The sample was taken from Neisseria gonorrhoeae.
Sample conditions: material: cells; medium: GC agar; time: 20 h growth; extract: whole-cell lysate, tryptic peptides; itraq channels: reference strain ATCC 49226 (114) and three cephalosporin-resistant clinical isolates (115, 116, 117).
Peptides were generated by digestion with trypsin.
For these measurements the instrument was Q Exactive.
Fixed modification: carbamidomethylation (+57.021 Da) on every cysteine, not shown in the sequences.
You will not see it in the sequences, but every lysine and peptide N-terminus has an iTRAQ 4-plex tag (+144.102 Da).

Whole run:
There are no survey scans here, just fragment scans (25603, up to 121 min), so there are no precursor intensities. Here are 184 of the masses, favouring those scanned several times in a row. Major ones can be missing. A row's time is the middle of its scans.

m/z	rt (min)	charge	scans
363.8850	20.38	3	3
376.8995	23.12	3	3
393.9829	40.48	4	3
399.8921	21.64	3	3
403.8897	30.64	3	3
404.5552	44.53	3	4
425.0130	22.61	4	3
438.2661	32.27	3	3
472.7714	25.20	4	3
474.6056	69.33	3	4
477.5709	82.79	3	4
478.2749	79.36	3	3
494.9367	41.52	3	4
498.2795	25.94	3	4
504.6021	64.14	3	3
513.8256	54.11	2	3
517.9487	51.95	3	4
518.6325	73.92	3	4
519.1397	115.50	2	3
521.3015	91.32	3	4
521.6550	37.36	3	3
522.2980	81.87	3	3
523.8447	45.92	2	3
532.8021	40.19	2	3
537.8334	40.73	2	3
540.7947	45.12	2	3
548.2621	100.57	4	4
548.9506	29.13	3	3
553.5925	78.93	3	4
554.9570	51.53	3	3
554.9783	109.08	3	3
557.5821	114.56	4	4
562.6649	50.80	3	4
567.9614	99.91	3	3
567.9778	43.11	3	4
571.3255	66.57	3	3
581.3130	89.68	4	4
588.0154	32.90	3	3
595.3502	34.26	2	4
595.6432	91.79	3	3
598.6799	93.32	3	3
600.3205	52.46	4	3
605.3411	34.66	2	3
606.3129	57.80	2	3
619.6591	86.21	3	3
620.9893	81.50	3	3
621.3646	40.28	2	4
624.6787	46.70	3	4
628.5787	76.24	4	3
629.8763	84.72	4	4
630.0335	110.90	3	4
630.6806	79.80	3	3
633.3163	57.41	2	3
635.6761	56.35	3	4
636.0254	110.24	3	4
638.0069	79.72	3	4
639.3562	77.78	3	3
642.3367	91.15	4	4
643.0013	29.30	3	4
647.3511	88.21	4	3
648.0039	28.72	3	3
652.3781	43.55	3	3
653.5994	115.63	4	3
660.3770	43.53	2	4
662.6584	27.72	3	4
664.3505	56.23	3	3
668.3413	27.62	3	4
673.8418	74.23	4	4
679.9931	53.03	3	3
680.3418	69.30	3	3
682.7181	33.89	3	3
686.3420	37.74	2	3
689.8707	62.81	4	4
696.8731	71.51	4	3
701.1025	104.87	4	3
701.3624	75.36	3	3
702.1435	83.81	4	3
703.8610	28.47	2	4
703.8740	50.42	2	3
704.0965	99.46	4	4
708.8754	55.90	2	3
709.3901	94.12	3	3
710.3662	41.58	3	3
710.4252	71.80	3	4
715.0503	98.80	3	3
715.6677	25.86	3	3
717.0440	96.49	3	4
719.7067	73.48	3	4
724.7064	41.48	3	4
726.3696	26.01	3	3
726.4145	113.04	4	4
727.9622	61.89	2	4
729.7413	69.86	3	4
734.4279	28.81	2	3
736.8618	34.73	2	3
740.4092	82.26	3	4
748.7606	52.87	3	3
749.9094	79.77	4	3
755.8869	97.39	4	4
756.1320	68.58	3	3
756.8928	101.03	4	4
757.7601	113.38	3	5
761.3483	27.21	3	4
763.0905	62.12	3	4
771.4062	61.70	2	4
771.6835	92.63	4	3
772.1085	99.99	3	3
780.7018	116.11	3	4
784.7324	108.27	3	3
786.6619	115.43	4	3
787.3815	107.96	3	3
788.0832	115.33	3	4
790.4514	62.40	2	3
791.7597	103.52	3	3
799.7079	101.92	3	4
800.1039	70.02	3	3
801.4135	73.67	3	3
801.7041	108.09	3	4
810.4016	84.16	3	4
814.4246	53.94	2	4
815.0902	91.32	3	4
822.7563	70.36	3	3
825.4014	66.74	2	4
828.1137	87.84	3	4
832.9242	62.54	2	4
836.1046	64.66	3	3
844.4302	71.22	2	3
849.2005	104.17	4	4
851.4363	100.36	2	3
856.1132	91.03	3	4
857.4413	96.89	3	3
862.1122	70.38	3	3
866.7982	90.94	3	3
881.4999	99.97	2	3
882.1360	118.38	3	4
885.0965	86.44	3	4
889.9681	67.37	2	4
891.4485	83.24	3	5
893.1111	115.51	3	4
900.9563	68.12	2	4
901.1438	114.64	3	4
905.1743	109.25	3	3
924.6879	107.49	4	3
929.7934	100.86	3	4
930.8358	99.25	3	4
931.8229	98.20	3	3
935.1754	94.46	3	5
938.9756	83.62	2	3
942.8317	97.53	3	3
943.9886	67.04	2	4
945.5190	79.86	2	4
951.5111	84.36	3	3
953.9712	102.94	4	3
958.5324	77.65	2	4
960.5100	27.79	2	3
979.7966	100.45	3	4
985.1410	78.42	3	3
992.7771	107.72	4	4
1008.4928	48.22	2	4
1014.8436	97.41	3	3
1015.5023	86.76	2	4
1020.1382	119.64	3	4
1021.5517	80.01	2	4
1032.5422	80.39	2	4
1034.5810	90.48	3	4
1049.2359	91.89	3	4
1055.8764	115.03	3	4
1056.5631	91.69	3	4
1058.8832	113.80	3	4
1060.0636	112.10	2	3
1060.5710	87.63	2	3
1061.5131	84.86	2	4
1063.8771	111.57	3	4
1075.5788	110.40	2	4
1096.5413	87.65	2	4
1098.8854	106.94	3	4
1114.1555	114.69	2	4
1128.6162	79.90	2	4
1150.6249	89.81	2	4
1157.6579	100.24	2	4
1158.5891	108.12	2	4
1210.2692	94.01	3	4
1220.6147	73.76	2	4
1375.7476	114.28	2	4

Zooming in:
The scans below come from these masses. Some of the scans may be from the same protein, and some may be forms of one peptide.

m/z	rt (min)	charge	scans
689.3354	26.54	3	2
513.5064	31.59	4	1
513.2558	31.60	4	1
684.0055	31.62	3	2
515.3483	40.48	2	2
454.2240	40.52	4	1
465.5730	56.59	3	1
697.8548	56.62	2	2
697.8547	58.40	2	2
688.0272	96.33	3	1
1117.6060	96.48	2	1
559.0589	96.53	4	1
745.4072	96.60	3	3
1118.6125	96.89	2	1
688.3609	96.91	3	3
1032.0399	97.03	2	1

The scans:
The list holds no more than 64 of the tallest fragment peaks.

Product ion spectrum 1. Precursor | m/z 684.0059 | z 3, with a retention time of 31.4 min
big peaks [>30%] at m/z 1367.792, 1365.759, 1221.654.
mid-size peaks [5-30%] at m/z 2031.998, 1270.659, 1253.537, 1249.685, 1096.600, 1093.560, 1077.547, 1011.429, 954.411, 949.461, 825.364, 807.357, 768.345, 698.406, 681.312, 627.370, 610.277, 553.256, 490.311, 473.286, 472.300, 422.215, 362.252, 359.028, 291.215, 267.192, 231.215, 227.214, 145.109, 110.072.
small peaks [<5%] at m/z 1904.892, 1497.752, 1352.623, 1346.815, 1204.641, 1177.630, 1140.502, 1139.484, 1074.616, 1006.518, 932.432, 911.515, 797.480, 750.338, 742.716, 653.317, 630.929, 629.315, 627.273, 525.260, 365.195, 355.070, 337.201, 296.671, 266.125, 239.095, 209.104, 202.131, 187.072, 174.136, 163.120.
Explained peaks: 291.215 (y1); 362.252 (y2); 490.311 (y3); 627.370 (y4); 698.406 (y5); 797.480 (y6); 911.515 (y7); 1096.600 (y9); 1497.752 (y14); 202.131 (b1); 365.195 (b2); 422.215 (b3); 553.256 (b4); 610.277 (b5); 681.312 (b6); 768.345 (b7); 825.364 (b8); 954.411 (b9); 1011.429 (b10); 1139.484 (b11); 1253.537 (b12); 472.300 (y3-H2O); 473.286 (y3-NH3); 750.338 (b7-H2O); 807.357 (b8-H2O); 174.136 (a1); 337.201 (a2); 525.260 (a4); 653.317 (a6); 110.072 (imm(H)); 145.109 (tag ion)
Candidate: GYGMGASGEGQNVAHQAK, almost certain, 99%

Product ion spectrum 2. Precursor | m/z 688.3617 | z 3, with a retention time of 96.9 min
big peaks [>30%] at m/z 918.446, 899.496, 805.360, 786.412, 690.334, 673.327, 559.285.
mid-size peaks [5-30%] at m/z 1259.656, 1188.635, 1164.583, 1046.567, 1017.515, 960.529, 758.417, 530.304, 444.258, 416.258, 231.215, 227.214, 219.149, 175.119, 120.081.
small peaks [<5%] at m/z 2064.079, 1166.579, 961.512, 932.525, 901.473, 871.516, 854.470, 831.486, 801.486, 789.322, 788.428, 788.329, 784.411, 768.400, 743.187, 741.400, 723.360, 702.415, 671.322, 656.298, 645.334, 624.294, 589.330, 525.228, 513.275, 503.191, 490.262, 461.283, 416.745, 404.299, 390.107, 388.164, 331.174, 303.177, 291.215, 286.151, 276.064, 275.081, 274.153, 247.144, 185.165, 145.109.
Explained peaks: 175.119 (y1); 303.177 (y2); 416.258 (y3); 530.304 (y4); 690.334 (y5); 805.360 (y6); 918.446 (y7); 1017.515 (y8); 1164.583 (y9); 274.153 (b1); 331.174 (b2); 444.258 (b3); 559.285 (b4); 673.327 (b5); 786.412 (b6); 899.496 (b7); 1046.567 (b8); 286.151 (y2-NH3); 513.275 (y4-NH3); 788.329 (y6-NH3); 656.298 (b5-NH3); 768.400 (b6-H2O); 645.334 (a5); 758.417 (a6); 219.149 (int(FV-CO)); 247.144 (int(FV)); 275.081 (int(CN)); 276.064 (int(N[Deamidated]C)); 388.164 (int(CNL)); 390.107 (int(N[Deamidated]CN)); 503.191 (int(IN[Deamidated]CN)); 120.081 (imm(F)); 145.109 (tag ion)
Candidate: EGLDNLIFVIN[Deamidated]CNLQR, almost certain, 99%

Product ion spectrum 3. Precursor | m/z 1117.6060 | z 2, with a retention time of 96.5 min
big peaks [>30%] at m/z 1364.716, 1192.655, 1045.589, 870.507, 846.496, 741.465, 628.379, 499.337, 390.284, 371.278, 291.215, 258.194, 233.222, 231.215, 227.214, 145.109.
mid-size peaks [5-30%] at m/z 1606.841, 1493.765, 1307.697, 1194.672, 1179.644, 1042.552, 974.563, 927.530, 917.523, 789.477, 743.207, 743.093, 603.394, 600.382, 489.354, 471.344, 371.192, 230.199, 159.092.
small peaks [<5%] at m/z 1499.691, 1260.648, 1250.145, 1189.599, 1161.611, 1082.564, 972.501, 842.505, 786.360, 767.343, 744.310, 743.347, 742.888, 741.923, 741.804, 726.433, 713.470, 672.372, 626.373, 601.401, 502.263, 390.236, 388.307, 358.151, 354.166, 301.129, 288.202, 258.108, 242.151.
Explained peaks: 291.215 (y1); 390.284 (y2); 489.354 (y3); 603.394 (y4); 789.477 (y5); 846.496 (y6); 917.523 (y7); 974.563 (y8); 1045.589 (y9); 1192.655 (y10); 1307.697 (y11); 1364.716 (y12); 1493.765 (y13); 1606.841 (y14); 258.194 (b1); 371.278 (b2); 499.337 (b3); 628.379 (b4); 741.465 (b5); 870.507 (b6); 927.530 (b7); 1042.552 (b8); 1260.648 (b10); 230.199 (a1); 471.344 (a3); 600.382 (a4); 713.470 (a5); 242.151 (int(IQ)); 258.108 (int(QE)); 301.129 (int(WN)); 358.151 (int(GWN)); 371.192 (int(IQE)); 159.092 (imm(W)); 145.109 (tag ion)
Candidate: IIQELEGN[Deamidated]FAGAGWNVVK, almost certain, 99%

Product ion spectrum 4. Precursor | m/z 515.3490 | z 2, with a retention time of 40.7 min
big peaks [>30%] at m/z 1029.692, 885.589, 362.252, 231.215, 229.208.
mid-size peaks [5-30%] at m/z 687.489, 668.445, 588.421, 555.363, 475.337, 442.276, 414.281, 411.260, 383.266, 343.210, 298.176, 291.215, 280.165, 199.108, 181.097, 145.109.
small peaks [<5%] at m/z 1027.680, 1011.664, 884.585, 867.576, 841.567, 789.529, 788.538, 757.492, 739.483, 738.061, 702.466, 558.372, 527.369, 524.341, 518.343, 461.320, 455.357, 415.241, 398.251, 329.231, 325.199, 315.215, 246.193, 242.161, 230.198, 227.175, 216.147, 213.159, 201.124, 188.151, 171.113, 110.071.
Explained peaks: 291.215 (y1); 362.252 (y2); 475.337 (y3); 588.421 (y4); 687.489 (y5); 788.538 (y6); 242.161 (b1); 343.210 (b2); 442.276 (b3); 555.363 (b4); 668.445 (b5); 739.483 (b6); 325.199 (b2-H2O); 315.215 (a2); 414.281 (a3); 527.369 (a4); 1029.692 (precursor); 145.109 (tag ion)
Candidate: PTVILAK, almost certain, 99%

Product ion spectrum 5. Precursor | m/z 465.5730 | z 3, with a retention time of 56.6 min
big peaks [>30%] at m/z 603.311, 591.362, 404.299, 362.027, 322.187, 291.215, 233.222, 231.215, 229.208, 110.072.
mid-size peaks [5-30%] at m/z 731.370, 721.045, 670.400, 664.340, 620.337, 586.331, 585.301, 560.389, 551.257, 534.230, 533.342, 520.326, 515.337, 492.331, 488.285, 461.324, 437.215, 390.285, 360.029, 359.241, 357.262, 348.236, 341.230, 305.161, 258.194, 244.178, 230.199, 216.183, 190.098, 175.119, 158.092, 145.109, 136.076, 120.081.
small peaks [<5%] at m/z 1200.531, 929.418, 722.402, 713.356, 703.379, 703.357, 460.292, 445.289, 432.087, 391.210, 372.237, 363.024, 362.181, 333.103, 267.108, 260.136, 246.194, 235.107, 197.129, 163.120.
Explained peaks: 175.119 (y1); 322.187 (y2); 437.215 (y3); 551.257 (y4); 664.340 (y5); 258.194 (b1); 359.241 (b2); 488.285 (b3); 603.311 (b4); 731.370 (b5); 158.092 (y1-NH3); 305.161 (y2-NH3); 534.230 (y4-NH3); 341.230 (b2-H2O); 585.301 (b4-H2O); 713.356 (b5-H2O); 230.199 (a1); 460.292 (a3); 703.379 (a5); 120.081 (imm(F)); 145.109 (tag ion)
Candidate: LTEDQLNN[Deamidated]FR, almost certain, 99%

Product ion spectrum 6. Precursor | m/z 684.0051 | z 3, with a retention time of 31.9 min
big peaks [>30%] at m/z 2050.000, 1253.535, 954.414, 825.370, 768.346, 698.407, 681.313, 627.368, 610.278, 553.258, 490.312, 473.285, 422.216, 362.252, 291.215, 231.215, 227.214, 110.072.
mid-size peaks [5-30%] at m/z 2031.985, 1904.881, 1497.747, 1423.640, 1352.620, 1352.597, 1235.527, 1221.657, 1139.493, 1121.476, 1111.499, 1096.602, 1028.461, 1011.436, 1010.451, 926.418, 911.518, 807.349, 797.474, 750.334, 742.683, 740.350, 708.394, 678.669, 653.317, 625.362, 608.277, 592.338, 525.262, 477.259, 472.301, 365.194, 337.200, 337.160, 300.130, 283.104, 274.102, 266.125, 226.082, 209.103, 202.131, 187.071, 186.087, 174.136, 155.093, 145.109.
Same precursor as scan 1. The peaks in common include scan 1's y2, y3, y4, y5, y6, y7, y9 and y14.
Explained peaks: 291.215 (y1); 362.252 (y2); 490.312 (y3); 627.368 (y4); 698.407 (y5); 797.474 (y6); 911.518 (y7); 1096.602 (y9); 1497.747 (y14); 202.131 (b1); 365.194 (b2); 422.216 (b3); 553.258 (b4); 610.278 (b5); 681.313 (b6); 768.346 (b7); 825.370 (b8); 954.414 (b9); 1011.436 (b10); 1139.493 (b11); 1253.535 (b12); 1352.597 (b13); 1423.640 (b14); 472.301 (y3-H2O); 473.285 (y3-NH3); 750.334 (b7-H2O); 1121.476 (b11-H2O); 1235.527 (b12-H2O); 174.136 (a1); 337.200 (a2); 525.262 (a4); 653.317 (a6); 740.350 (a7); 926.418 (a9); 1111.499 (a11); 2050.000 (precursor); 186.087 (int(GQ)); 187.071 (int(GE)); 209.103 (int(AH)); 266.125 (int(HQ)); 274.102 (int(SGE)); 300.130 (int(GQN)); 337.160 (int(AHQ)); 110.072 (imm(H)); 145.109 (tag ion)
Candidate: GYGMGASGEGQNVAHQAK, almost certain, 99%

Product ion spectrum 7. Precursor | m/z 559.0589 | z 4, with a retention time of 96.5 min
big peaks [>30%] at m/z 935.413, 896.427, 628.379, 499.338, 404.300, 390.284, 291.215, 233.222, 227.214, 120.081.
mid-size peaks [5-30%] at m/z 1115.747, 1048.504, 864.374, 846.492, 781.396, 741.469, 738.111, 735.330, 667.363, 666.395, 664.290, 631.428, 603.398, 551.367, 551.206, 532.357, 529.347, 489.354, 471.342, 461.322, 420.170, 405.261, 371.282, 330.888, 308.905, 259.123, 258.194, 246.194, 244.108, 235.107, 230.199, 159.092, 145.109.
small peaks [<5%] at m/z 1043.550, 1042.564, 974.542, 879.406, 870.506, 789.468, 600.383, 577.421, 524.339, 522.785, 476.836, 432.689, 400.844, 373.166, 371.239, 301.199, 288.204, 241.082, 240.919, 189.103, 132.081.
Compared with scan 3, the neutral mass is about 0.99 Da lighter. Recurring here: scan 3's b6, y1, y2, y3, y4, y5, y6 and y8.
Explained peaks: 291.215 (y1); 390.284 (y2); 489.354 (y3); 603.398 (y4); 789.468 (y5); 846.492 (y6); 974.542 (y8); 258.194 (b1); 371.282 (b2); 499.338 (b3); 628.379 (b4); 741.469 (b5); 870.506 (b6); 230.199 (a1); 471.342 (a3); 600.383 (a4); 244.108 (int(GW)); 120.081 (imm(F)); 159.092 (imm(W)); 145.109 (tag ion)
Candidate: IIQELEGNFAGAGWNVVK, almost certain, 99%

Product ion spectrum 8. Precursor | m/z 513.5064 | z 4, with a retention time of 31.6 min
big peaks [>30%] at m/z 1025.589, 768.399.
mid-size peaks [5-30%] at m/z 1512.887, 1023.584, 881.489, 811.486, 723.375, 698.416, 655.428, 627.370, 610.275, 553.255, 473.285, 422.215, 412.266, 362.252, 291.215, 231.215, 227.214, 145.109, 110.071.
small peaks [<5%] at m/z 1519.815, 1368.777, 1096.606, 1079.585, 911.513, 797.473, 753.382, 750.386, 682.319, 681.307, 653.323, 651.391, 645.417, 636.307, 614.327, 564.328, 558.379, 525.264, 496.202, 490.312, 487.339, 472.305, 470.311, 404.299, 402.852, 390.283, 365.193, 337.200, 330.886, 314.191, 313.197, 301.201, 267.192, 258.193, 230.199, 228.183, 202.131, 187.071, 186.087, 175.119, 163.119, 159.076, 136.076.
Explained peaks: 291.215 (y1); 362.252 (y2); 490.312 (y3); 627.370 (y4); 314.191 (y4^2+); 698.416 (y5); 797.473 (y6); 911.513 (y7); 1096.606 (y9); 202.131 (b1); 365.193 (b2); 422.215 (b3); 553.255 (b4); 610.275 (b5); 681.307 (b6); 473.285 (y3-NH3); 1079.585 (y9-NH3); 337.200 (a2); 525.264 (a4); 653.323 (a6); 110.071 (imm(H)); 136.076 (imm(Y)); 145.109 (tag ion)
Candidate: GYGMGASGEGQNVAHQAK at M+1, almost certain, 99%

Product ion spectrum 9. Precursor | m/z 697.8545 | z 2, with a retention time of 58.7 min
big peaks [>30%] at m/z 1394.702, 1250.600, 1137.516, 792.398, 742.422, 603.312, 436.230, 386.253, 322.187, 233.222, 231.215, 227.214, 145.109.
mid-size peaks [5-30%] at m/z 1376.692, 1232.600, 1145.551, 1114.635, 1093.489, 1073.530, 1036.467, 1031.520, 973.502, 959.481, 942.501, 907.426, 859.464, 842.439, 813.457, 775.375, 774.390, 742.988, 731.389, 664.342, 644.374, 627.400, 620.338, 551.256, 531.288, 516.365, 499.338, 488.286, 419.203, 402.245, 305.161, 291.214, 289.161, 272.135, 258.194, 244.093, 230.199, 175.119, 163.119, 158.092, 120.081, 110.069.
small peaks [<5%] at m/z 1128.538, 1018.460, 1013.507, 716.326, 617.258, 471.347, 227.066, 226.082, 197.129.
Same neutral mass as scan 5, at another charge, but 2 min later. A modification may sit on another residue here, which would move the fragments between the two sites. Shared peaks include scan 5's b1, b3, b4, y1, y2, y4 and y5.
Explained peaks: 175.119 (y1); 322.187 (y2); 436.230 (y3); 551.256 (y4); 664.342 (y5); 792.398 (y6); 907.426 (y7); 1036.467 (y8); 1137.516 (y9); 258.194 (b1); 488.286 (b3); 603.312 (b4); 959.481 (b7); 1073.530 (b8); 158.092 (y1-NH3); 305.161 (y2-NH3); 419.203 (y3-NH3); 775.375 (y6-NH3); 1018.460 (y8-H2O); 230.199 (a1); 1394.702 (precursor); 120.081 (imm(F)); 145.109 (tag ion)
Candidate: LTEDQLN[Deamidated]NFR, almost certain, 99%

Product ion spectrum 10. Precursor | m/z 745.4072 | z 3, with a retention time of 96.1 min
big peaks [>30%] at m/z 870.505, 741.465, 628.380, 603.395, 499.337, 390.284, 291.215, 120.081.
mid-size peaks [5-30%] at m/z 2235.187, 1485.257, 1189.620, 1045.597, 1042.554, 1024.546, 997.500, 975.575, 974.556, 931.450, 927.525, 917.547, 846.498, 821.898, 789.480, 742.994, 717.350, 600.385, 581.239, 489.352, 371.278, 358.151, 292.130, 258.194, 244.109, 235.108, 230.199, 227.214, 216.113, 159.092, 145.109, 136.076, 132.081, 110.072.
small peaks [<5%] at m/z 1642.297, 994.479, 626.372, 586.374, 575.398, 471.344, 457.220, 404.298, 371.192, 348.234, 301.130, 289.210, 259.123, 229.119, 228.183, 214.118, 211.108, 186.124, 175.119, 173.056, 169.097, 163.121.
Same neutral mass as scan 3, in a different charge state and at about the same time. The peaks in common include scan 3's y1, y2, y3, y4, y5, y6, y8 and y9.
Explained peaks: 291.215 (y1); 390.284 (y2); 489.352 (y3); 603.395 (y4); 789.480 (y5); 846.498 (y6); 974.556 (y8); 1045.597 (y9); 258.194 (b1); 371.278 (b2); 499.337 (b3); 628.380 (b4); 741.465 (b5); 870.505 (b6); 927.525 (b7); 1042.554 (b8); 1189.620 (b9); 586.374 (y4-NH3); 1024.546 (b8-H2O); 230.199 (a1); 471.344 (a3); 600.385 (a4); 173.056 (int(GN[Deamidated])); 186.124 (int(NV-CO)); 214.118 (int(NV)); 216.113 (int(GW-CO)); 244.109 (int(GW)); 301.130 (int(WN)); 358.151 (int(GWN)); 371.192 (int(IQE)); 457.220 (int(GWNV)); 120.081 (imm(F)); 159.092 (imm(W)); 145.109 (tag ion)
Candidate: IIQELEGN[Deamidated]FAGAGWNVVK, highly likely, 90%

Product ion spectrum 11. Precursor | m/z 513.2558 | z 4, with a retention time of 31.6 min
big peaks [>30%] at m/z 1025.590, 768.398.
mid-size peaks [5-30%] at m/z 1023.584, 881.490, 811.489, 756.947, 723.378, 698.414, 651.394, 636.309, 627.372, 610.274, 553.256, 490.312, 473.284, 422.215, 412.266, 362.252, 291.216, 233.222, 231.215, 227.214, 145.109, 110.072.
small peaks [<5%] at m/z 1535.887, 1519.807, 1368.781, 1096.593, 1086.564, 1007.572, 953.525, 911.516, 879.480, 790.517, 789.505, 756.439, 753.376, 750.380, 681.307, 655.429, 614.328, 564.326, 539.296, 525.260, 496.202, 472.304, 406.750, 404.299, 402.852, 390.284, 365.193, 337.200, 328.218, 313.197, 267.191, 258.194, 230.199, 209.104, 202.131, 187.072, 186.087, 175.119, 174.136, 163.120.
Same neutral mass as scan 6, in a different charge state and at about the same time. The peaks in common include scan 6's b6, y1, y2, y3, y4, y5, y7 and y9.
Explained peaks: 291.216 (y1); 362.252 (y2); 490.312 (y3); 627.372 (y4); 698.414 (y5); 911.516 (y7); 1096.593 (y9); 202.131 (b1); 365.193 (b2); 422.215 (b3); 553.256 (b4); 610.274 (b5); 681.307 (b6); 472.304 (y3-H2O); 473.284 (y3-NH3); 174.136 (a1); 337.200 (a2); 525.260 (a4); 110.072 (imm(H)); 145.109 (tag ion)
Candidate: GYGMGASGEGQNVAHQAK, almost certain, 99%

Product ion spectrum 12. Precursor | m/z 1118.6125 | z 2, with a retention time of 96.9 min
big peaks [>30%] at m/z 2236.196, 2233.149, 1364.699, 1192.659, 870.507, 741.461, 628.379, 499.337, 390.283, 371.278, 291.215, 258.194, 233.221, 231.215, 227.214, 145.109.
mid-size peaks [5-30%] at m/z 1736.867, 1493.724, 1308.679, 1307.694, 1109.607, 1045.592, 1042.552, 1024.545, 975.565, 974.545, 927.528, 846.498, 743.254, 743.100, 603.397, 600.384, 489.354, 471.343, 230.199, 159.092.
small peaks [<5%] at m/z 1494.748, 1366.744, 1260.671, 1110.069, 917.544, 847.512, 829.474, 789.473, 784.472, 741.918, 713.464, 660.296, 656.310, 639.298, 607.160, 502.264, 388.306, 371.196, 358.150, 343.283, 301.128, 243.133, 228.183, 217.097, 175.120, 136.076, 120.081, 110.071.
Explained peaks: 291.215 (y1); 390.283 (y2); 489.354 (y3); 603.397 (y4); 789.473 (y5); 846.498 (y6); 917.544 (y7); 974.545 (y8); 1045.592 (y9); 1192.659 (y10); 1307.694 (y11); 1364.699 (y12); 258.194 (b1); 371.278 (b2); 499.337 (b3); 628.379 (b4); 741.461 (b5); 870.507 (b6); 927.528 (b7); 1042.552 (b8); 1260.671 (b10); 829.474 (y6-NH3); 1024.545 (b8-H2O); 230.199 (a1); 343.283 (a2); 471.343 (a3); 600.384 (a4); 713.464 (a5); 243.133 (int(EL)); 301.128 (int(WN)); 358.150 (int(GWN)); 120.081 (imm(F)); 159.092 (imm(W)); 145.109 (tag ion)
Candidate: IIQELEGN[Deamidated]FAGAGWNVVK at M+2, highly likely, 90%

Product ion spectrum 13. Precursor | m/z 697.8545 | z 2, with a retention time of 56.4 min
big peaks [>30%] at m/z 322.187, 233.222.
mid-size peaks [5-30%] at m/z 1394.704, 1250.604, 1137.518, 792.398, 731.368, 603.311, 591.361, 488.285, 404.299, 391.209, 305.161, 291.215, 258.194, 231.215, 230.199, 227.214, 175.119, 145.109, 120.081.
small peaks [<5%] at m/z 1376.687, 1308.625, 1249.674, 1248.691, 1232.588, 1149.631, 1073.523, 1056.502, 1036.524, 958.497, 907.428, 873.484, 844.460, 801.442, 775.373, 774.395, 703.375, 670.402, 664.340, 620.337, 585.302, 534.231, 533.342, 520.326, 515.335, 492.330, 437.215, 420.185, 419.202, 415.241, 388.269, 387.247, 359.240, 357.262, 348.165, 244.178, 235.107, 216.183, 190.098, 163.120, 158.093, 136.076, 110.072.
Same precursor as scan 9, but 2 min earlier. A modification may sit on another residue here, which would move the fragments between the two sites. Shared peaks include that scan's b4, b8, y1, y2, y5, y6, y7 and y9.
Explained peaks: 175.119 (y1); 322.187 (y2); 437.215 (y3); 664.340 (y5); 792.398 (y6); 907.428 (y7); 1137.518 (y9); 258.194 (b1); 359.240 (b2); 488.285 (b3); 603.311 (b4); 731.368 (b5); 844.460 (b6); 958.497 (b7); 1073.523 (b8); 158.093 (y1-NH3); 305.161 (y2-NH3); 419.202 (y3-H2O); 420.185 (y3-NH3); 534.231 (y4-NH3); 775.373 (y6-NH3); 585.302 (b4-H2O); 1056.502 (b8-NH3); 230.199 (a1); 703.375 (a5); 1394.704 (precursor); 120.081 (imm(F)); 145.109 (tag ion)
Candidate: LTEDQLNN[Deamidated]FR, almost certain, 99%

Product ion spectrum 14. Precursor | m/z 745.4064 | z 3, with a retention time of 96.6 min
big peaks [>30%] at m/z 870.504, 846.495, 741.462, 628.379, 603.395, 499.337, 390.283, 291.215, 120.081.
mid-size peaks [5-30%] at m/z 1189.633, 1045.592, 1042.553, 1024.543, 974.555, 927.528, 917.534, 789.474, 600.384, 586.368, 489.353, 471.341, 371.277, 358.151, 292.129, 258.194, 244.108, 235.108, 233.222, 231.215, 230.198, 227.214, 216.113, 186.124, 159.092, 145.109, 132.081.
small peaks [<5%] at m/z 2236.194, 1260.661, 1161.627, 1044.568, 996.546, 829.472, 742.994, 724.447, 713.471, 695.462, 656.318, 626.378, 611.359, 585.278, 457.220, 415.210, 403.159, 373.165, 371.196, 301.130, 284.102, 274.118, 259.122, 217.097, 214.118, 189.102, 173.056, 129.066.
Same neutral mass as scan 3, in a different charge state and at about the same time. Recurring here: scan 3's y2, y3, y4, y5, y6, y7, y8 and y9.
Explained peaks: 291.215 (y1); 390.283 (y2); 489.353 (y3); 603.395 (y4); 789.474 (y5); 846.495 (y6); 917.534 (y7); 974.555 (y8); 1045.592 (y9); 258.194 (b1); 371.277 (b2); 499.337 (b3); 628.379 (b4); 741.462 (b5); 870.504 (b6); 927.528 (b7); 1042.553 (b8); 1189.633 (b9); 1260.661 (b10); 586.368 (y4-NH3); 829.472 (y6-NH3); 1024.543 (b8-H2O); 230.198 (a1); 471.341 (a3); 600.384 (a4); 713.471 (a5); 1161.627 (a9); 129.066 (int(AG)); 173.056 (int(GN[Deamidated])); 186.124 (int(NV-CO)); 214.118 (int(NV)); 216.113 (int(GW-CO)); 244.108 (int(GW)); 301.130 (int(WN)); 358.151 (int(GWN)); 457.220 (int(GWNV)); 120.081 (imm(F)); 159.092 (imm(W)); 145.109 (tag ion)
Candidate: IIQELEGN[Deamidated]FAGAGWNVVK, almost certain, 99%

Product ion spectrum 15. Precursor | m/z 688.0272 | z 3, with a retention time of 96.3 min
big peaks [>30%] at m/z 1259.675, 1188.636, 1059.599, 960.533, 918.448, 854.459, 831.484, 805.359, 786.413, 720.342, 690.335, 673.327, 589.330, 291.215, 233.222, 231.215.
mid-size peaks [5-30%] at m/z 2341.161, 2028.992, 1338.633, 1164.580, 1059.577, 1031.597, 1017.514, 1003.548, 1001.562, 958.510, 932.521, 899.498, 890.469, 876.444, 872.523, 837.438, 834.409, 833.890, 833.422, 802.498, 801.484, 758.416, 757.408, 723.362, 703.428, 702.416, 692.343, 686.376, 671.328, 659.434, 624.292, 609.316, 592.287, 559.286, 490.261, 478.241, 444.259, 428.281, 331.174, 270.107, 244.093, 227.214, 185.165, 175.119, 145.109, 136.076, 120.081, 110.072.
Compared with scan 2, this peptide measures about 1.00 Da lighter. Shared peaks include scan 2's b2, b3, b4, b5, b6, b7, y1 and y5.
Explained peaks: 175.119 (y1); 690.335 (y5); 331.174 (b2); 444.259 (b3); 559.286 (b4); 673.327 (b5); 786.413 (b6); 899.498 (b7); 758.416 (a6); 120.081 (imm(F)); 145.109 (tag ion)
Candidate: EGLDNLIFVINCNLQR, highly likely, 90%
Likely also present: LKEGDEVEAVIVTVDR, charge 3, m/z 687.38; its peaks: 490.261 (y4); 589.330 (y5); 659.434 (b3); 702.416 (y6); 801.484 (y7); 831.484 (b5); 872.523 (y8); 1001.562 (y9); 1059.599 (b7); 1188.636 (b8); 1259.675 (b9)

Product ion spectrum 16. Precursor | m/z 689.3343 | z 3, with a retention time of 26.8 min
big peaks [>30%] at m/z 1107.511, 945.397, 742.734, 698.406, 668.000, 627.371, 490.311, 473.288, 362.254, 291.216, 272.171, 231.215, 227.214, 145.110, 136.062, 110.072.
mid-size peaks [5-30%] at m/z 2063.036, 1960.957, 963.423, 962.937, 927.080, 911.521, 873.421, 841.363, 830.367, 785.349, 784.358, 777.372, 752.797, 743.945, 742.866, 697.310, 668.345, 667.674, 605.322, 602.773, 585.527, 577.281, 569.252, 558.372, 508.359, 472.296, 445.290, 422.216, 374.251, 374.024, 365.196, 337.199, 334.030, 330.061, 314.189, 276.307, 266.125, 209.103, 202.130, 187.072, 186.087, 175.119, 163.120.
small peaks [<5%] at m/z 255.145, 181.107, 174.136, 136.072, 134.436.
Against scan 1, the neutral mass is about 15.99 Da heavier. The peaks in common include scan 1's b2, b3, y1, y2, y3, y4, y5 and y7. Moved by the same mass: scan 1's b4 to 569.252, b6 to 697.310, b8 to 841.363.
Explained peaks: 291.216 (y1); 362.254 (y2); 490.311 (y3); 627.371 (y4); 314.189 (y4^2+); 698.406 (y5); 911.521 (y7); 202.130 (b1); 365.196 (b2); 422.216 (b3); 569.252 (b4); 697.310 (b6); 841.363 (b8); 473.288 (y3-NH3); 777.372 (b8-CH4SO); 174.136 (a1); 337.199 (a2); 110.072 (imm(H)); 145.110 (tag ion)
Candidate: GYGM[Oxidation]GASGEGQNVAHQAK, almost certain, 99%

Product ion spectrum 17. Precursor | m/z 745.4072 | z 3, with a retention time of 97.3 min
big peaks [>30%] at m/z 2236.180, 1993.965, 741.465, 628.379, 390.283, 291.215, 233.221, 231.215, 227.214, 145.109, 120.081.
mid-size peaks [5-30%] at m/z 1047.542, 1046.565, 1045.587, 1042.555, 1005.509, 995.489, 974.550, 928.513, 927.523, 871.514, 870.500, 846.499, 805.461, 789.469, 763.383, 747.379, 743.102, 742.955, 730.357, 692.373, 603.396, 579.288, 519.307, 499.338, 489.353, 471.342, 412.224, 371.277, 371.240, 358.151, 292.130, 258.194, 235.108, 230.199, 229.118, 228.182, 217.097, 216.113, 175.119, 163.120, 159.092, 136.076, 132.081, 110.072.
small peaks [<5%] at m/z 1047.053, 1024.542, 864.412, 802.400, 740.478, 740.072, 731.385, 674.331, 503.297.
Same precursor as scan 10. The peaks in common include scan 10's y1, y2, y3, y4, y5, y6, y8 and y9.
Explained peaks: 291.215 (y1); 390.283 (y2); 489.353 (y3); 603.396 (y4); 789.469 (y5); 846.499 (y6); 974.550 (y8); 1045.587 (y9); 747.379 (y13^2+); 258.194 (b1); 371.277 (b2); 499.338 (b3); 628.379 (b4); 741.465 (b5); 870.500 (b6); 927.523 (b7); 1042.555 (b8); 1024.542 (b8-H2O); 230.199 (a1); 471.342 (a3); 358.151 (int(GWN)); 120.081 (imm(F)); 159.092 (imm(W)); 145.109 (tag ion)
Candidate: IIQELEGN[Deamidated]FAGAGWNVVK, highly likely, 95%

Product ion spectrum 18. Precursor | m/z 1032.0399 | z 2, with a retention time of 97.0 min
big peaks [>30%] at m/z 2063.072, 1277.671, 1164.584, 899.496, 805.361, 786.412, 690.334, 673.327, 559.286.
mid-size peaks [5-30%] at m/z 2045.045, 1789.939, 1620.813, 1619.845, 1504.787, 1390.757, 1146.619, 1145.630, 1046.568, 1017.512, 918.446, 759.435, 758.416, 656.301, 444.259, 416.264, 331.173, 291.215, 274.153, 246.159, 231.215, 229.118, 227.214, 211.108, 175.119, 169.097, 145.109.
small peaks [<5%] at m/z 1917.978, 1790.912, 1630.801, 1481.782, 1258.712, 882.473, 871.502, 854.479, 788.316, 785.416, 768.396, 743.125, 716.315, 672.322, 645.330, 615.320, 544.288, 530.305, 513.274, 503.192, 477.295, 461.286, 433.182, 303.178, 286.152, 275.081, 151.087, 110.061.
The same neutral mass as scan 2, at another charge and at about the same time. The peaks in common include scan 2's y2, y3, y4, y5, y6, y7, y8 and y9.
Explained peaks: 175.119 (y1); 303.178 (y2); 416.264 (y3); 530.305 (y4); 690.334 (y5); 805.361 (y6); 918.446 (y7); 1017.512 (y8); 1164.584 (y9); 1277.671 (y10); 1390.757 (y11); 1504.787 (y12); 1789.939 (y15); 274.153 (b1); 331.173 (b2); 444.259 (b3); 559.286 (b4); 673.327 (b5); 786.412 (b6); 899.496 (b7); 1046.568 (b8); 1145.630 (b9); 1258.712 (b10); 286.152 (y2-NH3); 513.274 (y4-NH3); 656.301 (b5-NH3); 768.396 (b6-H2O); 882.473 (b7-NH3); 1630.801 (b13-NH3); 246.159 (a1); 645.330 (a5); 758.416 (a6); 871.502 (a7); 2063.072 (precursor); 229.118 (int(LD)); 275.081 (int(CN)); 503.192 (int(IN[Deamidated]CN)); 145.109 (tag ion)
Candidate: EGLDNLIFVIN[Deamidated]CNLQR, almost certain, 99%

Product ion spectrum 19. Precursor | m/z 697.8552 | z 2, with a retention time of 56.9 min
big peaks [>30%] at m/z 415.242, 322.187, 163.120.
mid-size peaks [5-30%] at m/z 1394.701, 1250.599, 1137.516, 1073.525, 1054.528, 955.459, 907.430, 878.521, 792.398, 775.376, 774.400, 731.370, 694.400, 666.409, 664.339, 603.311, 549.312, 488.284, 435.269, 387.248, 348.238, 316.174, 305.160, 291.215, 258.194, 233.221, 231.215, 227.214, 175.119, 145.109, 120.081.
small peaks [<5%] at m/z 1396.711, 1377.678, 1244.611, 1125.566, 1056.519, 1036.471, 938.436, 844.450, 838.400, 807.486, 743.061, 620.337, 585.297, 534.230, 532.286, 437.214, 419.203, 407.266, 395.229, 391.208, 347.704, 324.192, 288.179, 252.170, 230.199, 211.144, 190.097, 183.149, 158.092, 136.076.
The same neutral mass as scan 5, in a different charge state and at about the same time. Recurring here: that scan's b1, b3, b4, b5, y1, y2, y3 and y5.
Explained peaks: 175.119 (y1); 322.187 (y2); 437.214 (y3); 664.339 (y5); 792.398 (y6); 907.430 (y7); 1036.471 (y8); 1137.516 (y9); 258.194 (b1); 488.284 (b3); 603.311 (b4); 731.370 (b5); 844.450 (b6); 1073.525 (b8); 158.092 (y1-NH3); 305.160 (y2-NH3); 419.203 (y3-H2O); 534.230 (y4-NH3); 775.376 (y6-NH3); 585.297 (b4-H2O); 230.199 (a1); 1394.701 (precursor); 120.081 (imm(F)); 145.109 (tag ion)
Candidate: LTEDQLNN[Deamidated]FR, almost certain, 99%

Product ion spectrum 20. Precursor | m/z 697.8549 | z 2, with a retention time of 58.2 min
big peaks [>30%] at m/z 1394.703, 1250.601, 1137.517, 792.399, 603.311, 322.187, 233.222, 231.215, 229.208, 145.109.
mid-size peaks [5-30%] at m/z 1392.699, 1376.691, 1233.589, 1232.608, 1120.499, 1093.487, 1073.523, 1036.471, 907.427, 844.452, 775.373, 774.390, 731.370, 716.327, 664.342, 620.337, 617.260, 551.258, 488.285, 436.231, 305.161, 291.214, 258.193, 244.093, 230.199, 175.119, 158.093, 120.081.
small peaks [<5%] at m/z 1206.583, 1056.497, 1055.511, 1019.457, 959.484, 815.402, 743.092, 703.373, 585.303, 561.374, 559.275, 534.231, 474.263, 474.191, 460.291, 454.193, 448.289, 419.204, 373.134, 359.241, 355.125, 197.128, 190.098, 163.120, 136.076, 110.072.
The same precursor as scan 19. A modification may sit on another residue here, which would move the fragments between the two sites. Recurring here: that scan's b8, y1, y2, y5, y6, y7, y8 and y9.
Explained peaks: 175.119 (y1); 322.187 (y2); 436.231 (y3); 551.258 (y4); 664.342 (y5); 792.399 (y6); 907.427 (y7); 1036.471 (y8); 1137.517 (y9); 258.193 (b1); 359.241 (b2); 488.285 (b3); 603.311 (b4); 731.370 (b5); 844.452 (b6); 959.484 (b7); 1073.523 (b8); 158.093 (y1-NH3); 305.161 (y2-NH3); 419.204 (y3-NH3); 534.231 (y4-NH3); 775.373 (y6-NH3); 1120.499 (y9-NH3); 585.303 (b4-H2O); 1055.511 (b8-H2O); 1056.497 (b8-NH3); 230.199 (a1); 460.291 (a3); 703.373 (a5); 1394.703 (precursor); 244.093 (int(DQ)); 355.125 (int(EDQ-H2O)); 373.134 (int(EDQ)); 120.081 (imm(F)); 145.109 (tag ion)
Candidate: LTEDQLN[Deamidated]NFR, almost certain, 98%

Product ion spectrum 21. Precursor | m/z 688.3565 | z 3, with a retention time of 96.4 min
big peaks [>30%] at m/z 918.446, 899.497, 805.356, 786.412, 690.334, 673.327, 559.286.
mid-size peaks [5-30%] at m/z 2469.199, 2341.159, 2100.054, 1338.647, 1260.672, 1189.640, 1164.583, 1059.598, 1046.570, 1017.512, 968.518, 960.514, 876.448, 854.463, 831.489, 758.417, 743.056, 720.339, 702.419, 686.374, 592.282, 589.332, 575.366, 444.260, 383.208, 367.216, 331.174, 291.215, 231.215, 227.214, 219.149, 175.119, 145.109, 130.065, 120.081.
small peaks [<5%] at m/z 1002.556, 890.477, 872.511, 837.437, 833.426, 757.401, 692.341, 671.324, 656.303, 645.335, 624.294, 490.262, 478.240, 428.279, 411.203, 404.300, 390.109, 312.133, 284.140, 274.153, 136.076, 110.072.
The same precursor as scan 2. Recurring here: that scan's b7, b8, y1, y5, y6, y7, y8 and y9.
Explained peaks: 175.119 (y1); 690.334 (y5); 805.356 (y6); 918.446 (y7); 1017.512 (y8); 1164.583 (y9); 274.153 (b1); 331.174 (b2); 444.260 (b3); 559.286 (b4); 673.327 (b5); 786.412 (b6); 899.497 (b7); 1046.570 (b8); 656.303 (b5-NH3); 645.335 (a5); 758.417 (a6); 390.109 (int(N[Deamidated]CN)); 120.081 (imm(F)); 145.109 (tag ion)
Candidate: EGLDNLIFVIN[Deamidated]CNLQR, highly likely, 90%

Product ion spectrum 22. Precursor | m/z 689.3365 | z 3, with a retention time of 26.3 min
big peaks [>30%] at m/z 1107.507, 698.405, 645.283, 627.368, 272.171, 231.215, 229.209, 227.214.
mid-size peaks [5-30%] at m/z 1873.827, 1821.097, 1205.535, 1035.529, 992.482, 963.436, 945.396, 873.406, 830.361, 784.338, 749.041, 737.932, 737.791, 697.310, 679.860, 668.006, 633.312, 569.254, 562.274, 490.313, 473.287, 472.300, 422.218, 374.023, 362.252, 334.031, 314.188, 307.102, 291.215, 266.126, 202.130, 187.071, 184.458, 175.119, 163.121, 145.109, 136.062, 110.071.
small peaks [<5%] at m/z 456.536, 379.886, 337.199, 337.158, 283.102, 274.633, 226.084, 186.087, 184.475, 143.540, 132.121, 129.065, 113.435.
The same precursor as scan 16. Shared peaks include that scan's b4, b6, y1, y2, y3, y4, y4^2+ and y5.
Explained peaks: 291.215 (y1); 362.252 (y2); 490.313 (y3); 627.368 (y4); 314.188 (y4^2+); 698.405 (y5); 202.130 (b1); 422.218 (b3); 569.254 (b4); 697.310 (b6); 784.338 (b7); 472.300 (y3-H2O); 473.287 (y3-NH3); 633.312 (y11-NH3^2+); 562.274 (b5-CH4SO); 1205.535 (b12-CH4SO); 337.199 (a2); 668.006 (precursor-CH4SO^3+); 110.071 (imm(H)); 145.109 (tag ion)
Candidate: GYGM[Oxidation]GASGEGQNVAHQAK, almost certain, 99%

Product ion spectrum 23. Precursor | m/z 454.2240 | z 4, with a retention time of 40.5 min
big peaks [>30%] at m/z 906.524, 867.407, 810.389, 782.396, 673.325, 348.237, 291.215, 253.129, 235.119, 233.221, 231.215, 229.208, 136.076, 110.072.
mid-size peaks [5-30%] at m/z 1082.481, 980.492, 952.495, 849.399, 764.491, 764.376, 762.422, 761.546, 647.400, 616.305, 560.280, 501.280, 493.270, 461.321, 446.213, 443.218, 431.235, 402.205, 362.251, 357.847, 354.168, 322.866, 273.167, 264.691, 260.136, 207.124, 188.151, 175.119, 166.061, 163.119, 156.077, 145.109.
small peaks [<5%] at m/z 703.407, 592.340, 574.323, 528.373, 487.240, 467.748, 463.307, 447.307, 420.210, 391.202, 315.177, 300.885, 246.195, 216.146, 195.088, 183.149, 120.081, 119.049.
Explained peaks: 156.077 (y1); 253.129 (y2); 487.240 (y4); 273.167 (b1); 402.205 (b2); 501.280 (b3); 616.305 (b4); 673.325 (b5); 810.389 (b6); 867.407 (b7); 980.492 (b8); 235.119 (y2-H2O); 849.399 (b7-H2O); 782.396 (a6); 952.495 (a8); 110.072 (imm(H)); 136.076 (imm(Y)); 145.109 (tag ion)
Candidate: QEVDGHGLPSYPHPH, almost certain, 99%

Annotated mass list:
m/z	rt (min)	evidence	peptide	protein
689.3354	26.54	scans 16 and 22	GYGM[Oxidation]GASGEGQNVAHQAK	aceE
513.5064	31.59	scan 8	GYGMGASGEGQNVAHQAK at M+1	aceE
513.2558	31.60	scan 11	GYGMGASGEGQNVAHQAK	aceE
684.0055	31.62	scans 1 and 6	GYGMGASGEGQNVAHQAK	aceE
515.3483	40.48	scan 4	PTVILAK	aceE
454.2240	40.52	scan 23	QEVDGHGLPSYPHPH	aceE
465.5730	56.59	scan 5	LTEDQLNN[Deamidated]FR	aceE
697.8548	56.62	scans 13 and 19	LTEDQLNN[Deamidated]FR	aceE
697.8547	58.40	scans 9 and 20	LTEDQLN[Deamidated]NFR	aceE
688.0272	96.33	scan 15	EGLDNLIFVINCNLQR	aceE
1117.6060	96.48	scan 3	IIQELEGN[Deamidated]FAGAGWNVVK	aceE
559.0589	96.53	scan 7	IIQELEGNFAGAGWNVVK	aceE
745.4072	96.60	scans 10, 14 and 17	IIQELEGN[Deamidated]FAGAGWNVVK	aceE
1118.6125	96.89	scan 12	IIQELEGN[Deamidated]FAGAGWNVVK at M+2	aceE
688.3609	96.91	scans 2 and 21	EGLDNLIFVIN[Deamidated]CNLQR	aceE
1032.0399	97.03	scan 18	EGLDNLIFVIN[Deamidated]CNLQR	aceE

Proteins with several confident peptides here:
- Scans 1, 2, 3, 4, 5, 6, 7, 8, 9, 10, 11, 12, 13, 14, 15, 16, 17, 18, 19, 20, 21, 22 and 23: 6 peptides of Pyruvate dehydrogenase E1 component (aceE, A0A1D3IEW3). These scans cover residues 156-180, 247-262, 273-290, 382-388 and 392-409 of its 887 residues.